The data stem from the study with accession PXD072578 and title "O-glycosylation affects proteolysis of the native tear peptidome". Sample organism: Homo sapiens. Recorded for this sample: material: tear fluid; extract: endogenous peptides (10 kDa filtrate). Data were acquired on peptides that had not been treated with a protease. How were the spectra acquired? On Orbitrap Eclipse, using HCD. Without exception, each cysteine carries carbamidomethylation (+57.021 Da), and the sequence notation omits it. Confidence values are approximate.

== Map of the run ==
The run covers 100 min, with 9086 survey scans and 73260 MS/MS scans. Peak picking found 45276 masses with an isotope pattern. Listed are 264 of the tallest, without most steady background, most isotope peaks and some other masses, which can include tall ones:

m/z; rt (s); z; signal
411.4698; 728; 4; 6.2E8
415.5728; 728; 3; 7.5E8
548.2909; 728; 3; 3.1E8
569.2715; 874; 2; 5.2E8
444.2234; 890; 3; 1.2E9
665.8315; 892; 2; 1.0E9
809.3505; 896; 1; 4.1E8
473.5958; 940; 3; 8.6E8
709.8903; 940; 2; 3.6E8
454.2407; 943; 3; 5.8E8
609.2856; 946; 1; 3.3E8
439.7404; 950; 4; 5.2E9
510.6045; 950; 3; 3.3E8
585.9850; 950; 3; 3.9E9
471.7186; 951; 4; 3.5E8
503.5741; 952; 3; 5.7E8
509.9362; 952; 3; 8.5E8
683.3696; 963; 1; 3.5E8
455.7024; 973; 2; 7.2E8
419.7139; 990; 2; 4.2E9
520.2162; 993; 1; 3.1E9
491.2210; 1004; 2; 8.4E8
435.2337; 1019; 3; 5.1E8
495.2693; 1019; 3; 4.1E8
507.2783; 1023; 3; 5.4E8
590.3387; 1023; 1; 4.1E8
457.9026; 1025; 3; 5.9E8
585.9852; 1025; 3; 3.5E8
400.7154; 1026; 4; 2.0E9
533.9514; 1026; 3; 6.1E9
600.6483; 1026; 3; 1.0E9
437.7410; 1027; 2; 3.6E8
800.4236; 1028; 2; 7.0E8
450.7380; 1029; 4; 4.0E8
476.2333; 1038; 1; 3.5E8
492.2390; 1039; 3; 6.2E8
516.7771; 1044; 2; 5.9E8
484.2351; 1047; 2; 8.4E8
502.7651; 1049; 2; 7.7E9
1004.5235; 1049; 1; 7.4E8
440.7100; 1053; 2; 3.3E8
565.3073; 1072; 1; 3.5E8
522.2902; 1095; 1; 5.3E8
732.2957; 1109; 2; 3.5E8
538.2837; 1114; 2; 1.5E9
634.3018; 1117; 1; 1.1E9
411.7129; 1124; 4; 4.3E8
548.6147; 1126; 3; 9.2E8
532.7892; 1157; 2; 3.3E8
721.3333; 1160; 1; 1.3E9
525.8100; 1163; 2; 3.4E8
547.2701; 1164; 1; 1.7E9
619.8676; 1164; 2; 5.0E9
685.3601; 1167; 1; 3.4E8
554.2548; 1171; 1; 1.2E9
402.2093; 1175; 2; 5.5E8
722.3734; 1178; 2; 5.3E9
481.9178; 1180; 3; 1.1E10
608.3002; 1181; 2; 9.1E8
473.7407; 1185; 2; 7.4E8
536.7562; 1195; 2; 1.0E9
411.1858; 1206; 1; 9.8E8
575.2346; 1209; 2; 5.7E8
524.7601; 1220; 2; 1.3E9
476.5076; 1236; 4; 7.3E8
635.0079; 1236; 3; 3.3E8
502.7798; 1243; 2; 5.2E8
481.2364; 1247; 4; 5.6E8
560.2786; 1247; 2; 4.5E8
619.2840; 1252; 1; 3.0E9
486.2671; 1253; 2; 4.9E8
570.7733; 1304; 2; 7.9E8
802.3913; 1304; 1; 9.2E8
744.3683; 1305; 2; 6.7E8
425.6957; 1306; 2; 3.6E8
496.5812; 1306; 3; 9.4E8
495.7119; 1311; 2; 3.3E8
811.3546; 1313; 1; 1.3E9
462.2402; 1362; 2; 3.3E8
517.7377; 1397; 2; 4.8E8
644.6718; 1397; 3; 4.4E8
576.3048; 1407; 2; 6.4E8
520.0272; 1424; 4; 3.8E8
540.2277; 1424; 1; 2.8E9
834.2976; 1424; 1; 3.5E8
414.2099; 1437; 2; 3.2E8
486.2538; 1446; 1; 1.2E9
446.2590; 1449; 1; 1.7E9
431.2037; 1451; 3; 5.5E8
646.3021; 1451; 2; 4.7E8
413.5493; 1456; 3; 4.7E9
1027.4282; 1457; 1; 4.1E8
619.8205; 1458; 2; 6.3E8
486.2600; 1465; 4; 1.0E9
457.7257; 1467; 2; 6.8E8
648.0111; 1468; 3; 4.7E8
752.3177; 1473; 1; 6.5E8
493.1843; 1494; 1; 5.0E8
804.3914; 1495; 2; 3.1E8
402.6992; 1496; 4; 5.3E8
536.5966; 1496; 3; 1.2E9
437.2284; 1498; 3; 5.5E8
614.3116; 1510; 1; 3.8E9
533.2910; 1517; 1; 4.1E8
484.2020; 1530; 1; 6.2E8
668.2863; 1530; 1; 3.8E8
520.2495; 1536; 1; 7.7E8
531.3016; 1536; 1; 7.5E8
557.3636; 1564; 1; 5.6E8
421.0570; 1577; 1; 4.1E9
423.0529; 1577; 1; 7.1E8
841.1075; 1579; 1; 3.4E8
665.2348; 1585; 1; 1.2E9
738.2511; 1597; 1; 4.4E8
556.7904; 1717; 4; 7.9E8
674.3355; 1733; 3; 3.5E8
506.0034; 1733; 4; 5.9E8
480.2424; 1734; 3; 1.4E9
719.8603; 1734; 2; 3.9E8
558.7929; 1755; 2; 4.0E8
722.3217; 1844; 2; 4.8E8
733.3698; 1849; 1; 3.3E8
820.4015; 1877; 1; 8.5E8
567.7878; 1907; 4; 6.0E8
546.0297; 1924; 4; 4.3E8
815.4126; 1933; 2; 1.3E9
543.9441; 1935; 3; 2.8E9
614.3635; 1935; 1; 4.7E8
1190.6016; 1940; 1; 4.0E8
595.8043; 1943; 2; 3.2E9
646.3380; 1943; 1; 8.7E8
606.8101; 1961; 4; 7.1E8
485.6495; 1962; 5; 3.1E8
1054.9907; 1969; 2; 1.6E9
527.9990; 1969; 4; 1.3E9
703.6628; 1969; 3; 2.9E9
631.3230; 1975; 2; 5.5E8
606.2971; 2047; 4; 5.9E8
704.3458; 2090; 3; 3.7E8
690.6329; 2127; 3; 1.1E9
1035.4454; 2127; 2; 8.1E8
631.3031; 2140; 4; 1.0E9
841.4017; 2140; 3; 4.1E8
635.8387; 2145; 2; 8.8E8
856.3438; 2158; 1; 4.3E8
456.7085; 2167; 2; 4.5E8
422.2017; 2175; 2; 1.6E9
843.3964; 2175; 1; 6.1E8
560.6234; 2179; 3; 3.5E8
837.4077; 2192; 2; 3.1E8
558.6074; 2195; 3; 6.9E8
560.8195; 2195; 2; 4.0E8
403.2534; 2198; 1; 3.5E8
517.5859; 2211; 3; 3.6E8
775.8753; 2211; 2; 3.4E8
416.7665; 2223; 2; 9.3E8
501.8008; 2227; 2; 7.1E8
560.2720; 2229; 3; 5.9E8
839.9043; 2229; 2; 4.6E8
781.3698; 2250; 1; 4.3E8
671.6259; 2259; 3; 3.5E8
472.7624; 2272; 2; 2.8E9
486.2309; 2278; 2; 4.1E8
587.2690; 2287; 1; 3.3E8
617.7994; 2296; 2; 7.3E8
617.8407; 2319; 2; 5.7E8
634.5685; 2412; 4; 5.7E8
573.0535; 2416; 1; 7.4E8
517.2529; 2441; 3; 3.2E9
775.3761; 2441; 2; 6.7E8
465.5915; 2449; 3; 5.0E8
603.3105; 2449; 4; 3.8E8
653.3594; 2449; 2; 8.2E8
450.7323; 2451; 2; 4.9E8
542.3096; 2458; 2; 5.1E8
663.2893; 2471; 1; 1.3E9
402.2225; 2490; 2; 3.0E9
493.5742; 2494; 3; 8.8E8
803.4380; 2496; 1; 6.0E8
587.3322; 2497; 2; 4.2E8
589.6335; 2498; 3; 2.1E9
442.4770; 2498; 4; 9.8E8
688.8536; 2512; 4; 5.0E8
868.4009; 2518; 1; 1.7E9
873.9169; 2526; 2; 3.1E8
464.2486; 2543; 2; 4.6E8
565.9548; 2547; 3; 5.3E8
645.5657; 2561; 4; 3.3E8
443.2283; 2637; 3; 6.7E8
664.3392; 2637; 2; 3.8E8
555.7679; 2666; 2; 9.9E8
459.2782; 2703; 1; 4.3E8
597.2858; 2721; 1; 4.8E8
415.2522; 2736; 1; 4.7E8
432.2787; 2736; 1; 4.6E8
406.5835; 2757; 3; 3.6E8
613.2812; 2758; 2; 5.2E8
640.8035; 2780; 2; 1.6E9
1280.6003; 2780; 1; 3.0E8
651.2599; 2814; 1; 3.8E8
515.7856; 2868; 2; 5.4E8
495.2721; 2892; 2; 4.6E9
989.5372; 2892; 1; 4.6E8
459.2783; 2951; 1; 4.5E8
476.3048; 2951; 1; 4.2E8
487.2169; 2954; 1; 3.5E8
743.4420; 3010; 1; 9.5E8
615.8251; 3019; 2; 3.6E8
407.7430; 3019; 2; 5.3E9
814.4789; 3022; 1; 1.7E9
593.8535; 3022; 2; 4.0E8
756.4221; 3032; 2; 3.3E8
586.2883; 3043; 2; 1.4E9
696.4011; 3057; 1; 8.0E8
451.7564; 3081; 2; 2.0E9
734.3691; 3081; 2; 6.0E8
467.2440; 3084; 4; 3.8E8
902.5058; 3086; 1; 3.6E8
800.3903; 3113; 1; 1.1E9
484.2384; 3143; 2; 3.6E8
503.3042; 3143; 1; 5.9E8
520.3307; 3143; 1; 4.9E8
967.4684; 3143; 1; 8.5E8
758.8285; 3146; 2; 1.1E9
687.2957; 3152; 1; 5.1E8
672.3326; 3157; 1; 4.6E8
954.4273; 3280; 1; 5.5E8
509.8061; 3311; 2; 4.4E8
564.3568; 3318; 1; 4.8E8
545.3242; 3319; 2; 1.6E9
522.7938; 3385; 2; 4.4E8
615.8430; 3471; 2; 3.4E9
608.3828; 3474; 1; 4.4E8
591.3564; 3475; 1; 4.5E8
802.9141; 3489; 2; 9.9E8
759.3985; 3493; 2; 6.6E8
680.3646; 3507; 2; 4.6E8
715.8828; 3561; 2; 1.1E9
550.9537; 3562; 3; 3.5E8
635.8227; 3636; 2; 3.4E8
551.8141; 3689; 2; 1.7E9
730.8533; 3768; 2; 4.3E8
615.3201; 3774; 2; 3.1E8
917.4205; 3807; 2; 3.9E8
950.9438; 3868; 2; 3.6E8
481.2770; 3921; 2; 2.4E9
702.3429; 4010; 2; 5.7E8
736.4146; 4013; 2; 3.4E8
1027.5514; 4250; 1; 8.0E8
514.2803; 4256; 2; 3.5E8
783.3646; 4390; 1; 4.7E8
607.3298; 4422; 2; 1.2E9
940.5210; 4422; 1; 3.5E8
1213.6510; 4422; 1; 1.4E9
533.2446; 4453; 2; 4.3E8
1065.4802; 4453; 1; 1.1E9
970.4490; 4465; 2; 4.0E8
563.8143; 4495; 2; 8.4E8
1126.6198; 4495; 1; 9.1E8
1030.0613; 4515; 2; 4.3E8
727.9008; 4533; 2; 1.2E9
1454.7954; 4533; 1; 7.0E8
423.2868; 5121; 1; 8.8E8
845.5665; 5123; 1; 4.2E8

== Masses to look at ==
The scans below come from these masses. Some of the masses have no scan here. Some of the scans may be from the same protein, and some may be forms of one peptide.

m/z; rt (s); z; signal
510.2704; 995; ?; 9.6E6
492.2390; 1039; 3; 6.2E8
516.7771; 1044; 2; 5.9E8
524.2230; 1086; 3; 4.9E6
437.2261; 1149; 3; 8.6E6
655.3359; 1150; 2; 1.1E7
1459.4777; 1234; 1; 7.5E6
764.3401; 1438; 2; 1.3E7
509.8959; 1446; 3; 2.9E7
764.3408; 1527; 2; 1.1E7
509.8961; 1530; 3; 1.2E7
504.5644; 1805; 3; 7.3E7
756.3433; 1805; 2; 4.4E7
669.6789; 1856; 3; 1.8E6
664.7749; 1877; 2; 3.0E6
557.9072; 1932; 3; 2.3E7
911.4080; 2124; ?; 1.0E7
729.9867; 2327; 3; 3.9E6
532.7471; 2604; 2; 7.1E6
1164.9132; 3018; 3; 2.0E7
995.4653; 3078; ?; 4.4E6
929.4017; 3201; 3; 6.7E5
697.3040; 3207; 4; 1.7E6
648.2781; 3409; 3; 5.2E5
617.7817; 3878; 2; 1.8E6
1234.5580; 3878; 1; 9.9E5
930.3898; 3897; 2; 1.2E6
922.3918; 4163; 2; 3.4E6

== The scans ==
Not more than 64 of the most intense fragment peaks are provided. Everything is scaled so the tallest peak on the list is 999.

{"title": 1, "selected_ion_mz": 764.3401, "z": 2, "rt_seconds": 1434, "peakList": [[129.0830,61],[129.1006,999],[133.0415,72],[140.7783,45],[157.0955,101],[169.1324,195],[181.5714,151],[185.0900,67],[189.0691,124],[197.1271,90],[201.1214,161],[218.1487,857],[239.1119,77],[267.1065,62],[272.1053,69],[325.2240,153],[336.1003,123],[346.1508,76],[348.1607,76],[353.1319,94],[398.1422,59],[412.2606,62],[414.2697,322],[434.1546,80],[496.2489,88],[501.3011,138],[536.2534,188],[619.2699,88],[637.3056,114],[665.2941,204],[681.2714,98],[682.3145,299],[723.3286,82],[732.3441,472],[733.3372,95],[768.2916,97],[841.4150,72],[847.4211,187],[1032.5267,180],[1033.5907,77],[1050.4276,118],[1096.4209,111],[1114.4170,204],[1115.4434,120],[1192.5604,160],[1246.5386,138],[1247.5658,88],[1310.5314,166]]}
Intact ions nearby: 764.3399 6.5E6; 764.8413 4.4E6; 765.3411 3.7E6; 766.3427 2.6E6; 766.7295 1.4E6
Peak labels: 133.0415 [immonium C(cam)]; 189.0691 [b2]; 201.1214 [y2-NH3]; 218.1487 [y2]; 272.1053 [b3-CH4SO]; 325.2240 [internal-PVK]; 336.1003 [b3]; 346.1508 [internal-CGK]; 414.2697 [y4]; 501.3011 [y5]; 732.3441 [precursor-CH4SO++]; 768.2916 [b7]; 847.4211 [y8]; 1096.4209 [b10-H2O]; 1114.4170 [b10]; 1192.5604 [y11]; 1246.5386 [b12-CH4SO]; 1310.5314 [b12]
Candidate peptides:
1. MGM(+15.99)CGKSCVSPVKA (85%)
2. M(+15.99)GMCGKSCVSPVKA (10%)
Protein: Antileukoproteinase (SLPI, P03973)

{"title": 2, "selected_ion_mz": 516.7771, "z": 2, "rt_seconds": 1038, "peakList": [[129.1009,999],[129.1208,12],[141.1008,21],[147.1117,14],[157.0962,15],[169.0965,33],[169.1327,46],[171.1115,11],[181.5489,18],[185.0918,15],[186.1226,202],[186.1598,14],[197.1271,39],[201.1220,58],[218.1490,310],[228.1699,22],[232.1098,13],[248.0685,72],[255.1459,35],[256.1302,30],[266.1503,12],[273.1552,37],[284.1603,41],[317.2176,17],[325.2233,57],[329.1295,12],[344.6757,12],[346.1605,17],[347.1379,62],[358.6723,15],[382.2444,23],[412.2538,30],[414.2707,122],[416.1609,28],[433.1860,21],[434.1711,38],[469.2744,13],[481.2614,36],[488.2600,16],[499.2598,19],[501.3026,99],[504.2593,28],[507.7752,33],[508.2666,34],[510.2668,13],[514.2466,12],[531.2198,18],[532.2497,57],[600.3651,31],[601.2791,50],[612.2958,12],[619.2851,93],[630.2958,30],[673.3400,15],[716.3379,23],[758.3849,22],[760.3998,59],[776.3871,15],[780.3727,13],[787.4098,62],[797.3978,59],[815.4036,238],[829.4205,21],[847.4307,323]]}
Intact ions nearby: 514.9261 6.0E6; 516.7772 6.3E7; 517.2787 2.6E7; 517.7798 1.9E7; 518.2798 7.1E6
Relative to scan 1, the neutral mass is about 495.13 Da lighter. Shared peaks include scan 1's y2, y4, y5 and y8. Moved by the same mass: that scan's b10 to 619.2851 (b6 here), b12 to 815.4036 (b8 here).
Peak labels: 157.0962 [internal-SP-CO]; 169.0965 [b2-NH3]; 169.1327 [internal-PV-CO]; 185.0918 [internal-SP]; 186.1226 [b2]; 197.1271 [internal-PV]; 201.1220 [y2-NH3]; 218.1490 [y2]; 228.1699 [internal-VK]; 248.0685 [internal-SC]; 255.1459 [b3-H2O]; 256.1302 [b3-NH3]; 266.1503 [internal-VSP-H2O]; 273.1552 [b3]; 284.1603 [internal-VSP]; 317.2176 [y3]; 325.2233 [internal-PVK]; 329.1295 [internal-SCV-H2O]; 347.1379 [internal-SCV]; 358.6723 [b7++]; 412.2538 [internal-SPVK]; 414.2707 [y4]; 416.1609 [b4-NH3]; 433.1860 [b4]; 434.1711 [internal-SCVS]; 501.3026 [y5]; 504.2593 [a5]; 507.7752 [precursor-H2O++]; 508.2666 [precursor-NH3++]; 514.2466 [b5-H2O]; 532.2497 [b5]; 600.3651 [y6]; 601.2791 [b6-H2O]; 619.2851 [b6]; 716.3379 [b7]; 760.3998 [y7]; 787.4098 [a8]; 797.3978 [b8-H2O]; 815.4036 [b8]; 829.4205 [y8-H2O]; 847.4307 [y8]
Candidate peptides:
1. GKSCVSPVKA (99%)
Protein: Antileukoproteinase (SLPI, P03973)

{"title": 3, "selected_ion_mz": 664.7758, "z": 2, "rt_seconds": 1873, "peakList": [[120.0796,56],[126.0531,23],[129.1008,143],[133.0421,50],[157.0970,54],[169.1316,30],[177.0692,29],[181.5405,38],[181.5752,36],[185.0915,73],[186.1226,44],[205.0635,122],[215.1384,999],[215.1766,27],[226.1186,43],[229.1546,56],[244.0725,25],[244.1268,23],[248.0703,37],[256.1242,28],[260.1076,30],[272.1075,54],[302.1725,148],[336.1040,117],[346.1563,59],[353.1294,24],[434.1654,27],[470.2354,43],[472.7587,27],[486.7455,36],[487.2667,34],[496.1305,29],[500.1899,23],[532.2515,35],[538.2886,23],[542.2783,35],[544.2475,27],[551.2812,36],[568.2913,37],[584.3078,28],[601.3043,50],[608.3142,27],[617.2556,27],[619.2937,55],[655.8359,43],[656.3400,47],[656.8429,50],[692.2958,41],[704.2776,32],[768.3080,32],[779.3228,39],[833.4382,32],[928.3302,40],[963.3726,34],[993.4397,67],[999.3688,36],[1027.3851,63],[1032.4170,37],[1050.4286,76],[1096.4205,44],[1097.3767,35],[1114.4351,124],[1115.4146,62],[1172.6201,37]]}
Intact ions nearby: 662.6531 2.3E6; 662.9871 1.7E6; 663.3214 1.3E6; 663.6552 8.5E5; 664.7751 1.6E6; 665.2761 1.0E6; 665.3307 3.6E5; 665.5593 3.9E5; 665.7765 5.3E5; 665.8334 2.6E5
Relative to scan 1, this peptide measures about 199.13 Da lighter. Shared peaks include that scan's b3 and b10. Shifted by that mass: scan 1's y4 to 215.1384 (y2 here), y5 to 302.1725 (y3 here), y11 to 993.4397 (y9 here).
Peak labels: 133.0421 [immonium C(cam)]; 157.0970 [internal-SP-CO]; 177.0692 [a2]; 185.0915 [internal-SP]; 186.1226 [internal-GK]; 205.0635 [b2]; 215.1384 [y2]; 248.0703 [internal-SC]; 260.1076 [internal-CV]; 272.1075 [b3-CH4SO]; 302.1725 [y3]; 336.1040 [b3]; 346.1563 [internal-CGK]; 496.1305 [b4]; 617.2556 [b6-CH4SO]; 928.3302 [b8]; 993.4397 [y9]; 1027.3851 [b9]; 1096.4205 [b10-H2O]; 1097.3767 [b10-NH3]; 1114.4351 [b10]
Candidate peptides:
1. M(+15.99)GMCGKSCVSPV (95%)
Protein: Antileukoproteinase (SLPI, P03973)

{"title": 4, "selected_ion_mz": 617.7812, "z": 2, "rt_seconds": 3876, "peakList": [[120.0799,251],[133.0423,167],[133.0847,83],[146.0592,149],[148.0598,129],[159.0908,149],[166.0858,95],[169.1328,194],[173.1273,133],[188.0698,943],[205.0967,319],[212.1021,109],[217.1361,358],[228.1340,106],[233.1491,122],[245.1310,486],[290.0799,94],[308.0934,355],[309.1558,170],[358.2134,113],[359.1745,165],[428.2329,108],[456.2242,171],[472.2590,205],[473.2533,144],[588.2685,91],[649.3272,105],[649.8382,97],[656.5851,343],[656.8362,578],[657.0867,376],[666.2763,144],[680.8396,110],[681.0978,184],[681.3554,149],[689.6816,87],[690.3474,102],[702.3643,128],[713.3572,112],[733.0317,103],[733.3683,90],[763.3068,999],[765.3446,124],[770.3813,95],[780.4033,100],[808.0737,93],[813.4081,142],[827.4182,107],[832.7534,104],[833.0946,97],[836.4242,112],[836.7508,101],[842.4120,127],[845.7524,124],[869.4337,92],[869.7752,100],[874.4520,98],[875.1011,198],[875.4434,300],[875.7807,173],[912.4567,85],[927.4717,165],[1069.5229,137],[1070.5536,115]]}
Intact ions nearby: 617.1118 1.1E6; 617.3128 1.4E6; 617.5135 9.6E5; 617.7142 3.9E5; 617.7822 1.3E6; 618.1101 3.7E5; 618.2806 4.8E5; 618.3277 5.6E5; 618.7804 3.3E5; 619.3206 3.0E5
Peak labels: 120.0799 [immonium F]; 133.0423 [immonium C(cam)]; 148.0598 [y1]; 217.1361 [a2]; 245.1310 [b2]; 290.0799 [y2-H2O]; 308.0934 [y2]; 309.1558 [internal-NPP]; 358.2134 [b3]; 359.1745 [internal-MLN]; 456.2242 [internal-MLNP]; 472.2590 [b4]; 649.3272 [b6-NH3]; 763.3068 [y6]; 780.4033 [b7]; 927.4717 [b8]
Candidate peptides:
1. LMLNPPNFCE (99%)
Protein: Antileukoproteinase (SLPI, P03973)

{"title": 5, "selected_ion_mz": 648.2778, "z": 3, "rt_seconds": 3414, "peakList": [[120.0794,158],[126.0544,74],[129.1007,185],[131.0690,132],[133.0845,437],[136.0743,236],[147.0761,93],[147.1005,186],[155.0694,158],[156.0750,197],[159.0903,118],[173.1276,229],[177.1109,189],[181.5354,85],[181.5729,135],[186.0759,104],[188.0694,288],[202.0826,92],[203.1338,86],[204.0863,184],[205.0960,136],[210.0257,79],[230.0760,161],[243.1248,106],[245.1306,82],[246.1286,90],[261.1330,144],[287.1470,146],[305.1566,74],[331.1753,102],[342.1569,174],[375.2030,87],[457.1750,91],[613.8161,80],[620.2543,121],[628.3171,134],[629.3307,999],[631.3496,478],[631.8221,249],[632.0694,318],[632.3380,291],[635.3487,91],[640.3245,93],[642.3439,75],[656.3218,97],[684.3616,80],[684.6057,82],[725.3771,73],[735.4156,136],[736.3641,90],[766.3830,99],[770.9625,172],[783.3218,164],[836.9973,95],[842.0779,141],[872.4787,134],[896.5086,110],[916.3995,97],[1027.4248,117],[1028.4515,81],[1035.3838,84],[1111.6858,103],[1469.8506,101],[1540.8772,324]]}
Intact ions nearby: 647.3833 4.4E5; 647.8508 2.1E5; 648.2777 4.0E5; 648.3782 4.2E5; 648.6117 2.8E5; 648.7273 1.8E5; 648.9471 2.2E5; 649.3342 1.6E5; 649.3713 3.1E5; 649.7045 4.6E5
Peak labels: 120.0794 [immonium F]; 136.0743 [immonium Y]; 156.0750 [y1]; 159.0903 [immonium W]; 202.0826 [a2]; 230.0760 [b2]; 342.1569 [y2]; 457.1750 [y3]; 620.2543 [y4]; 783.3218 [y5]; 916.3995 [b8]; 1027.4248 [y7]
Candidate peptides:
1. NDLEDKNSPFYYDWH (99%)
Protein: FXYD domain-containing ion transport regulator 3 (FXYD3, Q14802)

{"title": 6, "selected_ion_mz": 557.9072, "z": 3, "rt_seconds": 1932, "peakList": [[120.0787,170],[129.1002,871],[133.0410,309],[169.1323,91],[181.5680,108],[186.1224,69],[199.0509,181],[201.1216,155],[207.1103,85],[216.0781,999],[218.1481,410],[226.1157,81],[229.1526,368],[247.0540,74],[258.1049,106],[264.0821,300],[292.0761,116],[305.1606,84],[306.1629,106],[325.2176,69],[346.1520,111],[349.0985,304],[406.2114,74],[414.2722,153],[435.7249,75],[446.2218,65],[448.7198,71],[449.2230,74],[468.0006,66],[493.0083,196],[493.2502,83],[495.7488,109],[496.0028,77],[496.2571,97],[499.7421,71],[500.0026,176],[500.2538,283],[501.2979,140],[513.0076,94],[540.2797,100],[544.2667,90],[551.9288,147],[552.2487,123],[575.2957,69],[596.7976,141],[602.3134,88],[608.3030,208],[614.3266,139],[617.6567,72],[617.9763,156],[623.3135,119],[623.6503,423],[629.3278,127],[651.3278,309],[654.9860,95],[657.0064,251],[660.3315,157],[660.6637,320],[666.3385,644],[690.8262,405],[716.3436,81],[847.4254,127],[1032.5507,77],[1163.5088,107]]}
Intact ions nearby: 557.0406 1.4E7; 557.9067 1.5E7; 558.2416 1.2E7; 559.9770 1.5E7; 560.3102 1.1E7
Compared with scan 2, the neutral mass is about 639.16 Da heavier. Recurring here: that scan's y2, y4, y5 and y8.
Peak labels: 133.0410 [a1]; 201.1216 [y2-NH3]; 218.1481 [y2]; 264.0821 [a2]; 292.0761 [b2]; 346.1520 [internal-CGK]; 349.0985 [b3]; 414.2722 [y4]; 501.2979 [y5]; 596.7976 [y11++]; 690.8262 [y13++]; 847.4254 [y8]; 1032.5507 [y10]
Candidate peptides:
1. CMGMCGKSCVSPVKA (99%)
Protein: Antileukoproteinase (SLPI, P03973)

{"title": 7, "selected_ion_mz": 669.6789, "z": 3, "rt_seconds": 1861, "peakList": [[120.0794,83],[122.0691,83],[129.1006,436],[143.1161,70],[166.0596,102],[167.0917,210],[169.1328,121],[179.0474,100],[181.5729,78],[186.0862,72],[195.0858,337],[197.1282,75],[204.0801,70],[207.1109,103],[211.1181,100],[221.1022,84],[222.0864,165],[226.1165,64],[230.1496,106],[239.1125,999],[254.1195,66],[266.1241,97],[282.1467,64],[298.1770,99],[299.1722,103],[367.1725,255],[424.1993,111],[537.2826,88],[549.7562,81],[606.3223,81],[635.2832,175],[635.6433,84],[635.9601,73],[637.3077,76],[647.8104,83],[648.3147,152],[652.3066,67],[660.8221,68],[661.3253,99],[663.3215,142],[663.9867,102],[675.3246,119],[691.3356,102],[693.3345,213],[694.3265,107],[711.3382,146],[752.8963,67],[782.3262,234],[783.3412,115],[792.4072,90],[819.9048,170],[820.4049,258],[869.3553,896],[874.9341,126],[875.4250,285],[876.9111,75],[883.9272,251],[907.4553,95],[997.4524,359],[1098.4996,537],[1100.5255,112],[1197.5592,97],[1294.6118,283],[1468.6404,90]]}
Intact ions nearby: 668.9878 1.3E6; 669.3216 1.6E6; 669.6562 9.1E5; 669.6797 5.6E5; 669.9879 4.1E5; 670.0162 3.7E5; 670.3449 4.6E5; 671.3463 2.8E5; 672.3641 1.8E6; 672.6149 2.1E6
Peak labels: 226.1165 [b2]; 997.4524 [b9]; 1098.4996 [b10]; 1197.5592 [b11]; 1294.6118 [b12]
Candidate peptides:
1. QPEAEELEATVPQEKVIP (80%)
Protein: Amphiphysin (AMPH, P49418), if the peptide is right
Probable co-eluting peptide: THQGLSSPVTKSFNRGEC, charge 3, m/z 668.99; its peaks: 179.0474 [y1]; 239.1125 [b2]; 367.1725 [b3]; 711.3382 [b7]; 782.3262 [y6]; 869.3553 [y7]; 907.4553 [b9]

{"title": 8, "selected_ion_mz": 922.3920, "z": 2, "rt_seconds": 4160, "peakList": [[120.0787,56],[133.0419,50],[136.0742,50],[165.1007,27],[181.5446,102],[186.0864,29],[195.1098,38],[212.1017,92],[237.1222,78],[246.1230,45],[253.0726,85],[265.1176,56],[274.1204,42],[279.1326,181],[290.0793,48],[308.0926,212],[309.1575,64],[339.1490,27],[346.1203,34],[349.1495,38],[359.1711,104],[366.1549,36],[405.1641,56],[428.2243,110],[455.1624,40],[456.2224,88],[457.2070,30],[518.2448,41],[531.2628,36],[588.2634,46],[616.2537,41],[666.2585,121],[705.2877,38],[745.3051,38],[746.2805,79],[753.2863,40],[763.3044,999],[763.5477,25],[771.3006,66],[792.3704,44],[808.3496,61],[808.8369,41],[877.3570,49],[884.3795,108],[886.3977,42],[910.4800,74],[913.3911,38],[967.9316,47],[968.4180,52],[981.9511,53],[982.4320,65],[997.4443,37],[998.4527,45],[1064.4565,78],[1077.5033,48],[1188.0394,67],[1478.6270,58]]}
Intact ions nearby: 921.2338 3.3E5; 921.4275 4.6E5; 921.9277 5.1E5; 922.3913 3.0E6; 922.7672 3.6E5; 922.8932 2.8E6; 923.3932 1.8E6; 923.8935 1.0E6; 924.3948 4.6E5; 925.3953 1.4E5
Peak labels: 120.0787 [immonium F]; 133.0419 [immonium C(cam)]; 136.0742 [immonium Y]; 186.0864 [internal-GQ]; 237.1222 [a2]; 265.1176 [b2]; 290.0793 [y2-H2O]; 308.0926 [y2]; 309.1575 [internal-NPP]; 346.1203 [internal-GQC]; 349.1495 [internal-YGQ]; 359.1711 [internal-PNF]; 405.1641 [internal-CLM]; 455.1624 [y3]; 616.2537 [internal-PPNFC]; 666.2585 [y5]; 745.3051 [y6-H2O]; 746.2805 [y6-NH3]; 763.3044 [y6]; 877.3570 [y7]; 913.3911 [precursor-H2O++]; 1064.4565 [b9-NH3]
Candidate peptides:
1. TYGQCLMLNPPNFCE (90%)
Protein: Antileukoproteinase (SLPI, P03973)

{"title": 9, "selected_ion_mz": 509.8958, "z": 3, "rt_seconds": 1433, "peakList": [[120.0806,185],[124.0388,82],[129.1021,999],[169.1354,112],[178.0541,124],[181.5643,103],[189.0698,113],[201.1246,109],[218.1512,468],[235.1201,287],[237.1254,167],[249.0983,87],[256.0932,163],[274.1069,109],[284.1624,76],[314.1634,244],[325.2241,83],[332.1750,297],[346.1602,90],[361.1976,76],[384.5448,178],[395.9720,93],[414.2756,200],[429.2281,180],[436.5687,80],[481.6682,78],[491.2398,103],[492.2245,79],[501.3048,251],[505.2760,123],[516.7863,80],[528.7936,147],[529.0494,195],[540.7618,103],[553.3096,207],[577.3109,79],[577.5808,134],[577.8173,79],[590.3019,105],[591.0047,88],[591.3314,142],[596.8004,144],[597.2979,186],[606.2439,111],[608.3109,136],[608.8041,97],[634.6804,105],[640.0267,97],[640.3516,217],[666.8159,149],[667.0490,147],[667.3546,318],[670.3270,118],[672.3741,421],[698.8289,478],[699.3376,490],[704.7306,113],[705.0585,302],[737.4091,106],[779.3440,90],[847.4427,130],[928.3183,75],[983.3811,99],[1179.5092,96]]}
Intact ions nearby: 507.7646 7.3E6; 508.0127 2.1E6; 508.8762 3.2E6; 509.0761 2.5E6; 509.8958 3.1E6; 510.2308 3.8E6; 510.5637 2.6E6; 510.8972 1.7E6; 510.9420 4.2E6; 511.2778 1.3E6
The same neutral mass as scan 1, at another charge and at about the same time. Shared peaks include that scan's b2, y2, y4 and y5.
Peak labels: 189.0698 [b2]; 201.1246 [y2-NH3]; 218.1512 [y2]; 414.2756 [y4]; 501.3048 [y5]; 516.7863 [y10++]; 596.8004 [y11++]; 597.2979 [y11++ M+1]; 606.2439 [b11++]; 670.3270 [y12++]; 698.8289 [y13++]; 847.4427 [y8]; 928.3183 [b8]
Candidate peptides:
1. MGM(+15.99)CGKSCVSPVKA (99%)
Protein: Antileukoproteinase (SLPI, P03973)

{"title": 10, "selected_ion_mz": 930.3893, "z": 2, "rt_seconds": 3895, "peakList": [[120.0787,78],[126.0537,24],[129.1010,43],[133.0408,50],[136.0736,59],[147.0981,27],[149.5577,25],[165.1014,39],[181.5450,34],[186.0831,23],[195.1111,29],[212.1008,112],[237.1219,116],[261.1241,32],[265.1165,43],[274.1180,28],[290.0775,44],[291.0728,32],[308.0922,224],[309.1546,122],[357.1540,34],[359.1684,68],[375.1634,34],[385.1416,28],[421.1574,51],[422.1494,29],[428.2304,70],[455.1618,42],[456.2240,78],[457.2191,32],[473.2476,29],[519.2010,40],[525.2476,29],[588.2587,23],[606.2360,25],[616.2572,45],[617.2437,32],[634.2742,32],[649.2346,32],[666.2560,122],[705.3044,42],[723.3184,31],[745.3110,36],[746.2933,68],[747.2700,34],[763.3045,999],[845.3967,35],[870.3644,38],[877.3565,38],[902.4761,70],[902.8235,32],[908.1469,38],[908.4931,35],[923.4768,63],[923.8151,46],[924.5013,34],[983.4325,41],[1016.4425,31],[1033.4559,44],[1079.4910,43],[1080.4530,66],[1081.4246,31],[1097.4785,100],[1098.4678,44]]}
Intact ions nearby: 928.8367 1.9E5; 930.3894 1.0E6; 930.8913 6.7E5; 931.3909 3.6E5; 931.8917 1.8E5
Compared with scan 8, this peptide measures about 15.99 Da heavier. Shared peaks include scan 8's b2, y2, y3, y5, y6 and y7.
Peak labels: 120.0787 [immonium F]; 136.0736 [immonium Y]; 237.1219 [a2]; 265.1165 [b2]; 290.0775 [y2-H2O]; 308.0922 [y2]; 309.1546 [internal-NPP]; 421.1574 [internal-CLM(+15.99)]; 422.1494 [internal-NFC]; 455.1618 [y3]; 456.2240 [internal-PPNF]; 519.2010 [internal-PNFC]; 616.2572 [internal-PPNFC]; 649.2346 [y5-NH3]; 666.2560 [y5]; 705.3044 [b6-H2O]; 723.3184 [b6]; 745.3110 [y6-H2O]; 746.2933 [y6-NH3]; 763.3045 [y6]; 870.3644 [b7]; 877.3565 [y7]; 983.4325 [b8]; 1080.4530 [b9-NH3]; 1097.4785 [b9]
Candidate peptides:
1. TYGQCLM(+15.99)LNPPNFCE (99%)
Protein: Antileukoproteinase (SLPI, P03973)

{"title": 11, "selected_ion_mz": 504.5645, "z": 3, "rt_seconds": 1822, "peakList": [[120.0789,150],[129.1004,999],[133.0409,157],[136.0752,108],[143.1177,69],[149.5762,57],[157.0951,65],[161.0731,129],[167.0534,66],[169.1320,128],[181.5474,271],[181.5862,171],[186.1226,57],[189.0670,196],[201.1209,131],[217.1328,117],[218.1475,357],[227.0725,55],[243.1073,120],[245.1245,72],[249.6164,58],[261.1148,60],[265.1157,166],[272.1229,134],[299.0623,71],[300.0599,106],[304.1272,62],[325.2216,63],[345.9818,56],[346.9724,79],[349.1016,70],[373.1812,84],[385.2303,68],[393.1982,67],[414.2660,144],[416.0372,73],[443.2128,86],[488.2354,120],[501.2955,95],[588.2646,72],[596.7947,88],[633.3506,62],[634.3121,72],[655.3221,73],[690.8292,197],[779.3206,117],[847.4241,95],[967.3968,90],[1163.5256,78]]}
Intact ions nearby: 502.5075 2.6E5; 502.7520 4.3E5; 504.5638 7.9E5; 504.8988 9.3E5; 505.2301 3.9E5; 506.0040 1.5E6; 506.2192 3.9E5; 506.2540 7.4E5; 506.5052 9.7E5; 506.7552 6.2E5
Relative to scan 9, this peptide measures about 15.99 Da lighter. Shared peaks include that scan's b2, y2, y4, y5 and y8.
Peak labels: 133.0409 [immonium C(cam)]; 161.0731 [a2]; 189.0670 [b2]; 201.1209 [y2-NH3]; 218.1475 [y2]; 325.2216 [internal-PVK]; 414.2660 [y4]; 501.2955 [y5]; 847.4241 [y8]
Candidate peptides:
1. MGMCGKSCVSPVKA (99%)
Protein: Antileukoproteinase (SLPI, P03973)

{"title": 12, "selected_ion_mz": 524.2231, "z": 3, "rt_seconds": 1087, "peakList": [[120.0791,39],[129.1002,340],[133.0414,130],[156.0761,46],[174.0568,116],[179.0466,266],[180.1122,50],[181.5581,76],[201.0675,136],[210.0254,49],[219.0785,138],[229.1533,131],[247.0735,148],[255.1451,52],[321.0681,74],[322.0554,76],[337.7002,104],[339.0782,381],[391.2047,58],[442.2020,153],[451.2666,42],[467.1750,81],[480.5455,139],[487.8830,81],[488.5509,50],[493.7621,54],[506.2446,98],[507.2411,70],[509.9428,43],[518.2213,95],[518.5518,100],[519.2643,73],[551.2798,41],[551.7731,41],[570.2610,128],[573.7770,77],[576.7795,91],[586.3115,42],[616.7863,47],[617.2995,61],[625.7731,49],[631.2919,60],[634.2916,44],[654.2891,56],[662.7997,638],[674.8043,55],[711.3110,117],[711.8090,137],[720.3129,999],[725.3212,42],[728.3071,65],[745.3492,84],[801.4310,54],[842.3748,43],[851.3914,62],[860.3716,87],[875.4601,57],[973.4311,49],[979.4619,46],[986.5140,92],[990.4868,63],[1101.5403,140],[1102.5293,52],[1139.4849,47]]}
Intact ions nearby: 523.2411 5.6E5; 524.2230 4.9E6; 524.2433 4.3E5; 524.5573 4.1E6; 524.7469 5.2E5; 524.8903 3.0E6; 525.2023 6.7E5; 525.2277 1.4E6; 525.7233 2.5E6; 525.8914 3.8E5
Peak labels: 133.0414 [immonium C(cam)]; 179.0466 [y1]; 219.0785 [a2]; 247.0735 [b2]; 321.0681 [y2-H2O]; 339.0782 [y2]; 442.2020 [y10+++]; 467.1750 [y3]; 480.5455 [y11+++]; 518.2213 [precursor-H2O+++]; 518.5518 [precursor-NH3+++]; 570.2610 [y8++]; 616.7863 [b10++]; 625.7731 [y9-NH3++]; 634.2916 [y9++]; 654.2891 [y10-NH3++]; 662.7997 [y10++]; 711.3110 [y11-H2O++]; 711.8090 [y11-NH3++]; 720.3129 [y11++]; 851.3914 [y6]; 979.4619 [y7]
Candidate peptides:
1. MDGQCKRDLKCC (99%)
Protein: Antileukoproteinase (SLPI, P03973)

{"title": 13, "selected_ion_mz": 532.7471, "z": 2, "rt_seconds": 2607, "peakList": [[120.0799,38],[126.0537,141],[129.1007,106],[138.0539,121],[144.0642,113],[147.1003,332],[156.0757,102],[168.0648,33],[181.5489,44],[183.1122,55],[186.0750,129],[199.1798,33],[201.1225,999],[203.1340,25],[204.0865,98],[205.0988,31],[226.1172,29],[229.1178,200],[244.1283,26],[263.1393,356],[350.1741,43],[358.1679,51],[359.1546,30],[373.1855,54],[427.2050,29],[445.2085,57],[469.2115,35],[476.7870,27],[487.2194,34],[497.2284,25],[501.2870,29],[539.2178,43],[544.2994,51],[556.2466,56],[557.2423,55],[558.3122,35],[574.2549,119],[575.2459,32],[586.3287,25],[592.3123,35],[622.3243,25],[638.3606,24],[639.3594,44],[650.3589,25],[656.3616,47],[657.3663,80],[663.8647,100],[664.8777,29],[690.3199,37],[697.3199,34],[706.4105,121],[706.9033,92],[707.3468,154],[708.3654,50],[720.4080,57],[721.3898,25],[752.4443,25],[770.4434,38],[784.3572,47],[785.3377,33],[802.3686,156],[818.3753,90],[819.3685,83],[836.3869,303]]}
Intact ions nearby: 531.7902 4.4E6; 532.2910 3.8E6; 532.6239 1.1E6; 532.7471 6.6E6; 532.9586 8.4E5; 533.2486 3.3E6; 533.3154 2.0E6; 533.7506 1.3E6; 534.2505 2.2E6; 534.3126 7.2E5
Peak labels: 120.0799 [immonium F]; 201.1225 [a2]; 229.1178 [b2]; 263.1393 [y2]; 350.1741 [y3]; 358.1679 [b3]; 445.2085 [internal-DKNS]; 487.2194 [internal-EDKN]; 592.3123 [y5]; 690.3199 [y6-NH3]; 697.3199 [b6-H2O]; 707.3468 [y6]; 784.3572 [b7-H2O]; 785.3377 [b7-NH3]; 802.3686 [b7]; 818.3753 [y7-H2O]; 819.3685 [y7-NH3]; 836.3869 [y7]
Candidate peptides:
1. DLEDKNSPF (99%)
Protein: FXYD domain-containing ion transport regulator 3 (FXYD3, Q14802)

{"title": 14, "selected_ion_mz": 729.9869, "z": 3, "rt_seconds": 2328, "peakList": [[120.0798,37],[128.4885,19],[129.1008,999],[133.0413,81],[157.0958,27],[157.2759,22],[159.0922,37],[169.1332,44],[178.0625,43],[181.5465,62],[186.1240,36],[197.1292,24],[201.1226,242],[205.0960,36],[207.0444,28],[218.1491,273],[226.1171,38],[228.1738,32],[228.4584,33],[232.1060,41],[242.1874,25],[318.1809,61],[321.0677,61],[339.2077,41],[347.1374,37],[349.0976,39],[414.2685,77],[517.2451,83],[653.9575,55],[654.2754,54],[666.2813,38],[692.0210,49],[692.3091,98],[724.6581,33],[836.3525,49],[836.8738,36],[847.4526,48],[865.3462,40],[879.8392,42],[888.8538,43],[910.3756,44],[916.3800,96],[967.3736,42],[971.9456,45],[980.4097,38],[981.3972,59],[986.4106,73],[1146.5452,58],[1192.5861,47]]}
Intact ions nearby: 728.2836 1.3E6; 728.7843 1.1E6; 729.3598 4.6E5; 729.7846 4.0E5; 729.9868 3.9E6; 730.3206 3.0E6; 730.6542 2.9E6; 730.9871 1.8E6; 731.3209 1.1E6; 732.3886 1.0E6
Against scan 6, the neutral mass is about 516.24 Da heavier. The peaks in common include scan 6's y2 and y4. Moved by the same mass: that scan's b3 to 865.3462 (b7 here).
Peak labels: 133.0413 [immonium C(cam)]; 201.1226 [a2]; 218.1491 [y2]; 339.2077 [b3-H2O]; 347.1374 [internal-SCV]; 349.0976 [internal-CMG]; 414.2685 [y4]; 517.2451 [b4]; 836.3525 [y15++]; 865.3462 [b7]; 916.3800 [y16++]; 980.4097 [y17++]; 1192.5861 [y11]
Candidate peptides:
1. DLKCCMGMCGKSCVSPVKA (90%)
Protein: Antileukoproteinase (SLPI, P03973)

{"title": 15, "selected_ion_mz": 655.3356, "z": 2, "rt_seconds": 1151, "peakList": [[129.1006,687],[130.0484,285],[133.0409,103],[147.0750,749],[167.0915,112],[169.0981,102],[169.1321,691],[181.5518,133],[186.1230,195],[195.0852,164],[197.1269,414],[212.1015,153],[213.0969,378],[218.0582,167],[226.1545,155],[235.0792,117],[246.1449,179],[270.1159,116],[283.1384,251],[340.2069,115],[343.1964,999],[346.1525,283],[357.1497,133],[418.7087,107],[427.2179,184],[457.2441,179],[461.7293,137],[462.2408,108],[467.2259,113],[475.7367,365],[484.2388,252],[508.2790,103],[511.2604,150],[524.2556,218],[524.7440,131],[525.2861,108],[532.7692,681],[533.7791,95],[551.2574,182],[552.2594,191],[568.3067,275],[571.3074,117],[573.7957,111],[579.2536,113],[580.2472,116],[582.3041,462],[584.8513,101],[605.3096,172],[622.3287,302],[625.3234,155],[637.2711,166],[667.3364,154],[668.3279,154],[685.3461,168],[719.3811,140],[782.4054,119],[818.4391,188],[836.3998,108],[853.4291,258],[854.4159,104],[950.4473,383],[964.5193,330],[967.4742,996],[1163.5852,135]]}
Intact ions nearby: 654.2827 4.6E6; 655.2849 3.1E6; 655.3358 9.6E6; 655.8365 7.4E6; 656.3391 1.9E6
Peak labels: 130.0484 [y1-NH3]; 133.0409 [a1]; 147.0750 [y1]; 169.0981 [internal-PA]; 169.1321 [internal-PV-CO]; 186.1230 [internal-GK]; 197.1269 [internal-PV]; 212.1015 [internal-NP]; 218.0582 [b2]; 226.1545 [internal-KP]; 246.1449 [y2]; 283.1384 [internal-NPA]; 343.1964 [y3]; 346.1525 [b3]; 418.7087 [b8-NH3++]; 427.2179 [b8++]; 457.2441 [y4]; 475.7367 [b9-NH3++]; 484.2388 [b9++]; 511.2604 [y5-NH3]; 524.2556 [b10-NH3++]; 532.7692 [b10++]; 571.3074 [b5]; 573.7957 [b11-NH3++]; 582.3041 [b11++]; 622.3287 [internal-PKNPAN]; 625.3234 [y6]; 667.3364 [b6-H2O]; 668.3279 [b6-NH3]; 685.3461 [b6]; 782.4054 [b7]; 836.3998 [b8-NH3]; 853.4291 [b8]; 950.4473 [b9-NH3]; 964.5193 [y9]; 967.4742 [b9]; 1163.5852 [b11]
Candidate peptides:
1. CGKPKNPANPVQ (99%)
Protein: Haptoglobin (HP, P00738) (or a close relative)

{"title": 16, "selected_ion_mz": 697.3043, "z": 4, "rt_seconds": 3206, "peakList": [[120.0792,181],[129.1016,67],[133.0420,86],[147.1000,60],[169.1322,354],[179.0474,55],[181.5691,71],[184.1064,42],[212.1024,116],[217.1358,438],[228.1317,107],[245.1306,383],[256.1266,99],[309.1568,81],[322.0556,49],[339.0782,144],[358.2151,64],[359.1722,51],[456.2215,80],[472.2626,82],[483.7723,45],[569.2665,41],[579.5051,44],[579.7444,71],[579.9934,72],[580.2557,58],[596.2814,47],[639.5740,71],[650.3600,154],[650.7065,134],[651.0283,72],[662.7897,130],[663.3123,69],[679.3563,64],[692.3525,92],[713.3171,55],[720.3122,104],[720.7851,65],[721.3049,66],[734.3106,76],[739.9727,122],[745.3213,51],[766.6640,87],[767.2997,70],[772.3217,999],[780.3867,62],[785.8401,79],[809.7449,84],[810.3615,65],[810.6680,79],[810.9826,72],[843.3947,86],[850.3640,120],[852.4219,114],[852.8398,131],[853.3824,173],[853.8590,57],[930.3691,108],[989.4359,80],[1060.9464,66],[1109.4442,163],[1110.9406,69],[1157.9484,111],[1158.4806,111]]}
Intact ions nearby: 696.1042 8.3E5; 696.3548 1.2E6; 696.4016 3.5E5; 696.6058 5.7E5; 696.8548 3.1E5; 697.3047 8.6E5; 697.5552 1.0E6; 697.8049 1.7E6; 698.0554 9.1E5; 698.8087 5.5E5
Relative to scan 12, this peptide measures about 1215.54 Da heavier. Recurring here: that scan's y1, y2, y10++ and y11++.
Peak labels: 120.0792 [immonium F]; 133.0420 [immonium C(cam)]; 179.0474 [y1]; 184.1064 [internal-NP-CO]; 212.1024 [internal-NP]; 217.1358 [a2]; 228.1317 [internal-LN]; 245.1306 [b2]; 309.1568 [internal-NPP]; 339.0782 [y2]; 358.2151 [b3]; 359.1722 [internal-MLN]; 456.2215 [internal-PPNF]; 472.2626 [b4]; 580.2557 [y4]; 662.7897 [y10++]; 720.3122 [y11++]; 739.9727 [y17+++]; 772.3217 [y18+++]; 785.8401 [y12++]; 850.3640 [y13++]; 930.3691 [y14++]; 1060.9464 [y16++]; 1109.4442 [y17++]
Candidate peptides:
1. LMLNPPNFCEMDGQCKRDLKCC (99%)
Protein: Antileukoproteinase (SLPI, P03973)

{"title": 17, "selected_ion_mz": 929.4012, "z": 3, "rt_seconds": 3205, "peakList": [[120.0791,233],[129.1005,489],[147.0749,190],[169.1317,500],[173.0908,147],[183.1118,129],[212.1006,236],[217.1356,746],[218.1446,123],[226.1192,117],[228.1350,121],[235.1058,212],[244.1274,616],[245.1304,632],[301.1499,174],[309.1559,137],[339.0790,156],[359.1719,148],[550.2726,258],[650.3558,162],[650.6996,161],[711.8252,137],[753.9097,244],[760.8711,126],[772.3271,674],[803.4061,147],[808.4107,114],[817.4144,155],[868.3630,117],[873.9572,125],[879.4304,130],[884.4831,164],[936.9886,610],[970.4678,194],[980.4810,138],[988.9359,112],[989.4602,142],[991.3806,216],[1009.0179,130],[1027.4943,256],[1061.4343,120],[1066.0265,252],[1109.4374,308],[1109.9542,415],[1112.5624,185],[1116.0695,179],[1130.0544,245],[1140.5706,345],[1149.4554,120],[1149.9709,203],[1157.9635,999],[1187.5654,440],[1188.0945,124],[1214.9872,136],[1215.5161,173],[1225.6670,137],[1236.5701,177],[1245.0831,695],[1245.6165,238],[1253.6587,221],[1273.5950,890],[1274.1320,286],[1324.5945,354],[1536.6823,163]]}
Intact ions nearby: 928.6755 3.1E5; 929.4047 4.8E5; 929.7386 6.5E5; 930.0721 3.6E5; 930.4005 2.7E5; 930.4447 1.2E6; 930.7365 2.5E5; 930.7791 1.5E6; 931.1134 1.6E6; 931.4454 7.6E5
Same neutral mass as scan 16, at another charge and at about the same time. The peaks in common include that scan's b2, y2 and y17++.
Peak labels: 120.0791 [immonium F]; 217.1356 [a2]; 245.1304 [b2]; 309.1559 [internal-NPP]; 339.0790 [y2]; 359.1719 [internal-MLN]; 1109.4374 [y17++]; 1149.4554 [y18-NH3++]; 1157.9635 [y18++]; 1214.9872 [y19++]; 1324.5945 [y10]
Candidate peptides:
1. LMLNPPNFCEMDGQCKRDLKCC (90%)
Protein: Antileukoproteinase (SLPI, P03973)

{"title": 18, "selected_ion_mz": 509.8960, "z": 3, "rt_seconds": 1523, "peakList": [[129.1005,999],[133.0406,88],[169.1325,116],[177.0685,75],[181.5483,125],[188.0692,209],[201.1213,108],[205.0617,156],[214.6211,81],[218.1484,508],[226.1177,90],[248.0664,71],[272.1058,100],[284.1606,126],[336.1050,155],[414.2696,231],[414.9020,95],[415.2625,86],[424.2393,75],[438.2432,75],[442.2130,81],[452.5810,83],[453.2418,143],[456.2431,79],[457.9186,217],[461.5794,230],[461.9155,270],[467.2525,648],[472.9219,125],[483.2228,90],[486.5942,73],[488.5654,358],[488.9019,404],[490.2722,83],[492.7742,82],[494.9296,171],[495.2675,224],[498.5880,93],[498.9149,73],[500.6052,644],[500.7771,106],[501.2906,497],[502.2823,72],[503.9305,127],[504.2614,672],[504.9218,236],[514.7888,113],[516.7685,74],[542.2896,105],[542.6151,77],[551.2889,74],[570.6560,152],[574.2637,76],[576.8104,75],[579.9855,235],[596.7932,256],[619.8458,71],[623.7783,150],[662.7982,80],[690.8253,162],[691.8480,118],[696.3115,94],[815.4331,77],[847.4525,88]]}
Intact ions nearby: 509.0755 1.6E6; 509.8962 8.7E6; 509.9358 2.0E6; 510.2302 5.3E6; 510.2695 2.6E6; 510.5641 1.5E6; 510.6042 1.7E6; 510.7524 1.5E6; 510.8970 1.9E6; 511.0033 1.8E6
The same neutral mass as scan 1, in a different charge state. A modification may sit on another residue here, which would move the fragments between the two sites. Recurring here: that scan's b3, y2 and y4.
Peak labels: 177.0685 [a2]; 201.1213 [y2-NH3]; 205.0617 [b2]; 218.1484 [y2]; 272.1058 [b3-CH4SO]; 336.1050 [b3]; 414.2696 [y4]; 488.5654 [precursor-CH4SO+++]; 488.9019 [precursor-CH4SO+++ M+1]; 596.7932 [y11++]; 690.8253 [y13++]
Candidate peptides:
1. M(+15.99)GMCGKSCVSPVKA (90%)
Protein: Antileukoproteinase (SLPI, P03973)

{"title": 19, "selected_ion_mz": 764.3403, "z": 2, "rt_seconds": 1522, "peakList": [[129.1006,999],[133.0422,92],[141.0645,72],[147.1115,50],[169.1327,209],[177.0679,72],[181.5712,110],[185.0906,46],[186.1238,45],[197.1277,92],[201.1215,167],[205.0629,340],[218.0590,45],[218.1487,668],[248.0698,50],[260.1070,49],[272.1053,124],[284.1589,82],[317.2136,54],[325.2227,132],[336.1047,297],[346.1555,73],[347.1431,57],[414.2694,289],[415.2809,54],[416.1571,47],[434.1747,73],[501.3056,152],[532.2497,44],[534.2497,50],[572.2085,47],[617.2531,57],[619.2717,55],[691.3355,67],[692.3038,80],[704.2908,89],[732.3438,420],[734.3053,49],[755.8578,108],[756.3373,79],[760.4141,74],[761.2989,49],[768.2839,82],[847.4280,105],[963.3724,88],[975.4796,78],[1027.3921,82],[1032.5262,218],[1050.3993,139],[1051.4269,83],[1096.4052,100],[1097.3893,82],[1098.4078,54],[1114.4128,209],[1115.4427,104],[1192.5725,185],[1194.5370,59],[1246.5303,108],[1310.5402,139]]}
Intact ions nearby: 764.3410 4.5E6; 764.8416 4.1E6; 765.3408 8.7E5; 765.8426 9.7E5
The same neutral mass as scan 18, in a different charge state and at about the same time. Recurring here: that scan's b2, b3, y2 and y4.
Peak labels: 133.0422 [immonium C(cam)]; 141.0645 [b2-CH4SO]; 169.1327 [internal-PV-CO]; 177.0679 [a2]; 185.0906 [internal-SP]; 186.1238 [internal-GK]; 197.1277 [internal-PV]; 201.1215 [y2-NH3]; 205.0629 [b2]; 218.0590 [internal-CG]; 218.1487 [y2]; 248.0698 [internal-SC]; 260.1070 [internal-CV]; 272.1053 [b3-CH4SO]; 284.1589 [internal-VSP]; 317.2136 [y3]; 325.2227 [internal-PVK]; 336.1047 [b3]; 346.1555 [internal-CGK]; 414.2694 [y4]; 501.3056 [y5]; 617.2531 [b6-CH4SO]; 732.3438 [precursor-CH4SO++]; 760.4141 [y7]; 768.2839 [b7]; 847.4280 [y8]; 1027.3921 [b9]; 1096.4052 [b10-H2O]; 1097.3893 [b10-NH3]; 1114.4128 [b10]; 1192.5725 [y11]; 1246.5303 [b12-CH4SO]; 1310.5402 [b12]
Candidate peptides:
1. M(+15.99)GMCGKSCVSPVKA (90%)
2. MGM(+15.99)CGKSCVSPVKA (10%)
Protein: Antileukoproteinase (SLPI, P03973)

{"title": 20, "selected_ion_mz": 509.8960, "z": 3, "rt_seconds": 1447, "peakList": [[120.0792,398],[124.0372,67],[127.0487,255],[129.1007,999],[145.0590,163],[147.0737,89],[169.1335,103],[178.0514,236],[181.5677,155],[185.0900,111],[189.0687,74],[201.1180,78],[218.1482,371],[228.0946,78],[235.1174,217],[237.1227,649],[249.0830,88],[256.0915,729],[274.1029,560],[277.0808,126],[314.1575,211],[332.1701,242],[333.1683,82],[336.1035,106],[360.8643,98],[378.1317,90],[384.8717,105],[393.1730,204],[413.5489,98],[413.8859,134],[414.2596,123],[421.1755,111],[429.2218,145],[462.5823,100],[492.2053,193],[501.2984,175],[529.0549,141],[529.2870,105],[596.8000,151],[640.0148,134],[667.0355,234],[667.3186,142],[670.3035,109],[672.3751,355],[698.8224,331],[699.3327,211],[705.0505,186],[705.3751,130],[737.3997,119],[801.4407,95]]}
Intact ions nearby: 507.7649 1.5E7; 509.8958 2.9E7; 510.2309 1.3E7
The same precursor as scan 18. A modification may sit on another residue here, which would move the fragments between the two sites. Shared peaks include that scan's b3, y2 and y11++.
Peak labels: 189.0687 [b2]; 218.1482 [y2]; 336.1035 [b3]; 501.2984 [y5]; 596.8000 [y11++]; 670.3035 [y12++]; 698.8224 [y13++]
Candidate peptides:
1. MGM(+15.99)CGKSCVSPVKA (90%)
Protein: Antileukoproteinase (SLPI, P03973)

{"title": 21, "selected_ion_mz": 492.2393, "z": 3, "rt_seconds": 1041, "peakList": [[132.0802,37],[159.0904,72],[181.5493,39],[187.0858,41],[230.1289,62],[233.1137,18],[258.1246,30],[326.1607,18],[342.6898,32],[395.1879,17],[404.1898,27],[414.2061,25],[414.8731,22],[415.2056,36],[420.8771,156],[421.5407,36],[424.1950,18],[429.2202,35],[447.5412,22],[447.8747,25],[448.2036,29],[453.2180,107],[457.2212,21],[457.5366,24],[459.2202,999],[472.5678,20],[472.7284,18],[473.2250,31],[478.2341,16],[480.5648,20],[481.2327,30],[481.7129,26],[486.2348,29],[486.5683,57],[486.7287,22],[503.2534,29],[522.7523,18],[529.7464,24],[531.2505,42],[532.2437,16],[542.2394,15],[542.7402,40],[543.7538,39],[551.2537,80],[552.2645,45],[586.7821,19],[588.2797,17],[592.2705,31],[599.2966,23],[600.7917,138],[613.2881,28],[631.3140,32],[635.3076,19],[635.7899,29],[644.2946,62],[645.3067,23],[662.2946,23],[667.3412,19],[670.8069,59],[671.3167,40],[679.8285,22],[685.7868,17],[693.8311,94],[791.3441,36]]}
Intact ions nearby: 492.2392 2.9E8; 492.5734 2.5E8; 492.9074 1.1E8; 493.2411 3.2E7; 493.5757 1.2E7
Peak labels: no ion series assigned
Candidate peptides: unknown

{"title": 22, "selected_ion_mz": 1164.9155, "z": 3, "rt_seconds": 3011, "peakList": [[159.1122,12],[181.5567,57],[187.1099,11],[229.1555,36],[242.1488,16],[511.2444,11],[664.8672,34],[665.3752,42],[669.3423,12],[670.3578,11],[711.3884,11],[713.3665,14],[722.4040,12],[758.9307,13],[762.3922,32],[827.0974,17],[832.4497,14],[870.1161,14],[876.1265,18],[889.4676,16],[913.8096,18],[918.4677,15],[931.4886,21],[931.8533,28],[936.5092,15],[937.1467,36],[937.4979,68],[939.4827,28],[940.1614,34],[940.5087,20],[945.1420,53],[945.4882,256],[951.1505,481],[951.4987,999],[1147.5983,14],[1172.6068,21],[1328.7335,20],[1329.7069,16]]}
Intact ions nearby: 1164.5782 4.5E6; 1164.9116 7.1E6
Peak labels: no ion series assigned
Candidate peptides: unknown

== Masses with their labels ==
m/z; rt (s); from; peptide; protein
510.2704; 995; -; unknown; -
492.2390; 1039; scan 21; unknown; -
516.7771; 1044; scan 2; GKSCVSPVKA; SLPI
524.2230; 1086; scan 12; MDGQCKRDLKCC; SLPI
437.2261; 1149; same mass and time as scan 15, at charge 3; CGKPKNPANPVQ; HP (or a close relative)
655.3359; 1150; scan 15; CGKPKNPANPVQ; HP (or a close relative)
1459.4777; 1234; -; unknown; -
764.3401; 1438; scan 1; MGM(+15.99)CGKSCVSPVKA (site uncertain); SLPI
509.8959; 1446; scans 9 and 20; MGM(+15.99)CGKSCVSPVKA; SLPI
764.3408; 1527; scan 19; M(+15.99)GMCGKSCVSPVKA (site uncertain); SLPI
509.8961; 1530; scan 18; M(+15.99)GMCGKSCVSPVKA; SLPI
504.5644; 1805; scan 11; MGMCGKSCVSPVKA; SLPI
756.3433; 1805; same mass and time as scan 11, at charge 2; MGMCGKSCVSPVKA; SLPI
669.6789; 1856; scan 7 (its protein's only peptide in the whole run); QPEAEELEATVPQEKVIP (uncertain); AMPH, if the peptide is right (rests on one peptide)
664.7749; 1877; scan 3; M(+15.99)GMCGKSCVSPV; SLPI
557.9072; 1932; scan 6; CMGMCGKSCVSPVKA; SLPI
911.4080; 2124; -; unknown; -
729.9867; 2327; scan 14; DLKCCMGMCGKSCVSPVKA; SLPI
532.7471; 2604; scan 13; DLEDKNSPF; FXYD3
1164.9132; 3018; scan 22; unknown; -
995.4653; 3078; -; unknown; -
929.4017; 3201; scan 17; LMLNPPNFCEMDGQCKRDLKCC; SLPI
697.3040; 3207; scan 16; LMLNPPNFCEMDGQCKRDLKCC; SLPI
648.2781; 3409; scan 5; NDLEDKNSPFYYDWH; FXYD3
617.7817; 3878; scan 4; LMLNPPNFCE; SLPI
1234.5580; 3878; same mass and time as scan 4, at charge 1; LMLNPPNFCE; SLPI
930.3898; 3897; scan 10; TYGQCLM(+15.99)LNPPNFCE; SLPI
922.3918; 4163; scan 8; TYGQCLMLNPPNFCE; SLPI

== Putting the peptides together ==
- Scans 1, 2, 3, 4, 6, 8, 9, 10, 11, 12, 14, 16, 17, 18, 19 and 20: 9 peptides of Antileukoproteinase (SLPI, P03973). These scans cover residues 92-132 of its 132 residues.
- Scans 5 and 13: 2 peptides of FXYD domain-containing ion transport regulator 3 (FXYD3, Q14802). These scans cover residues 21-35 of its 87 residues.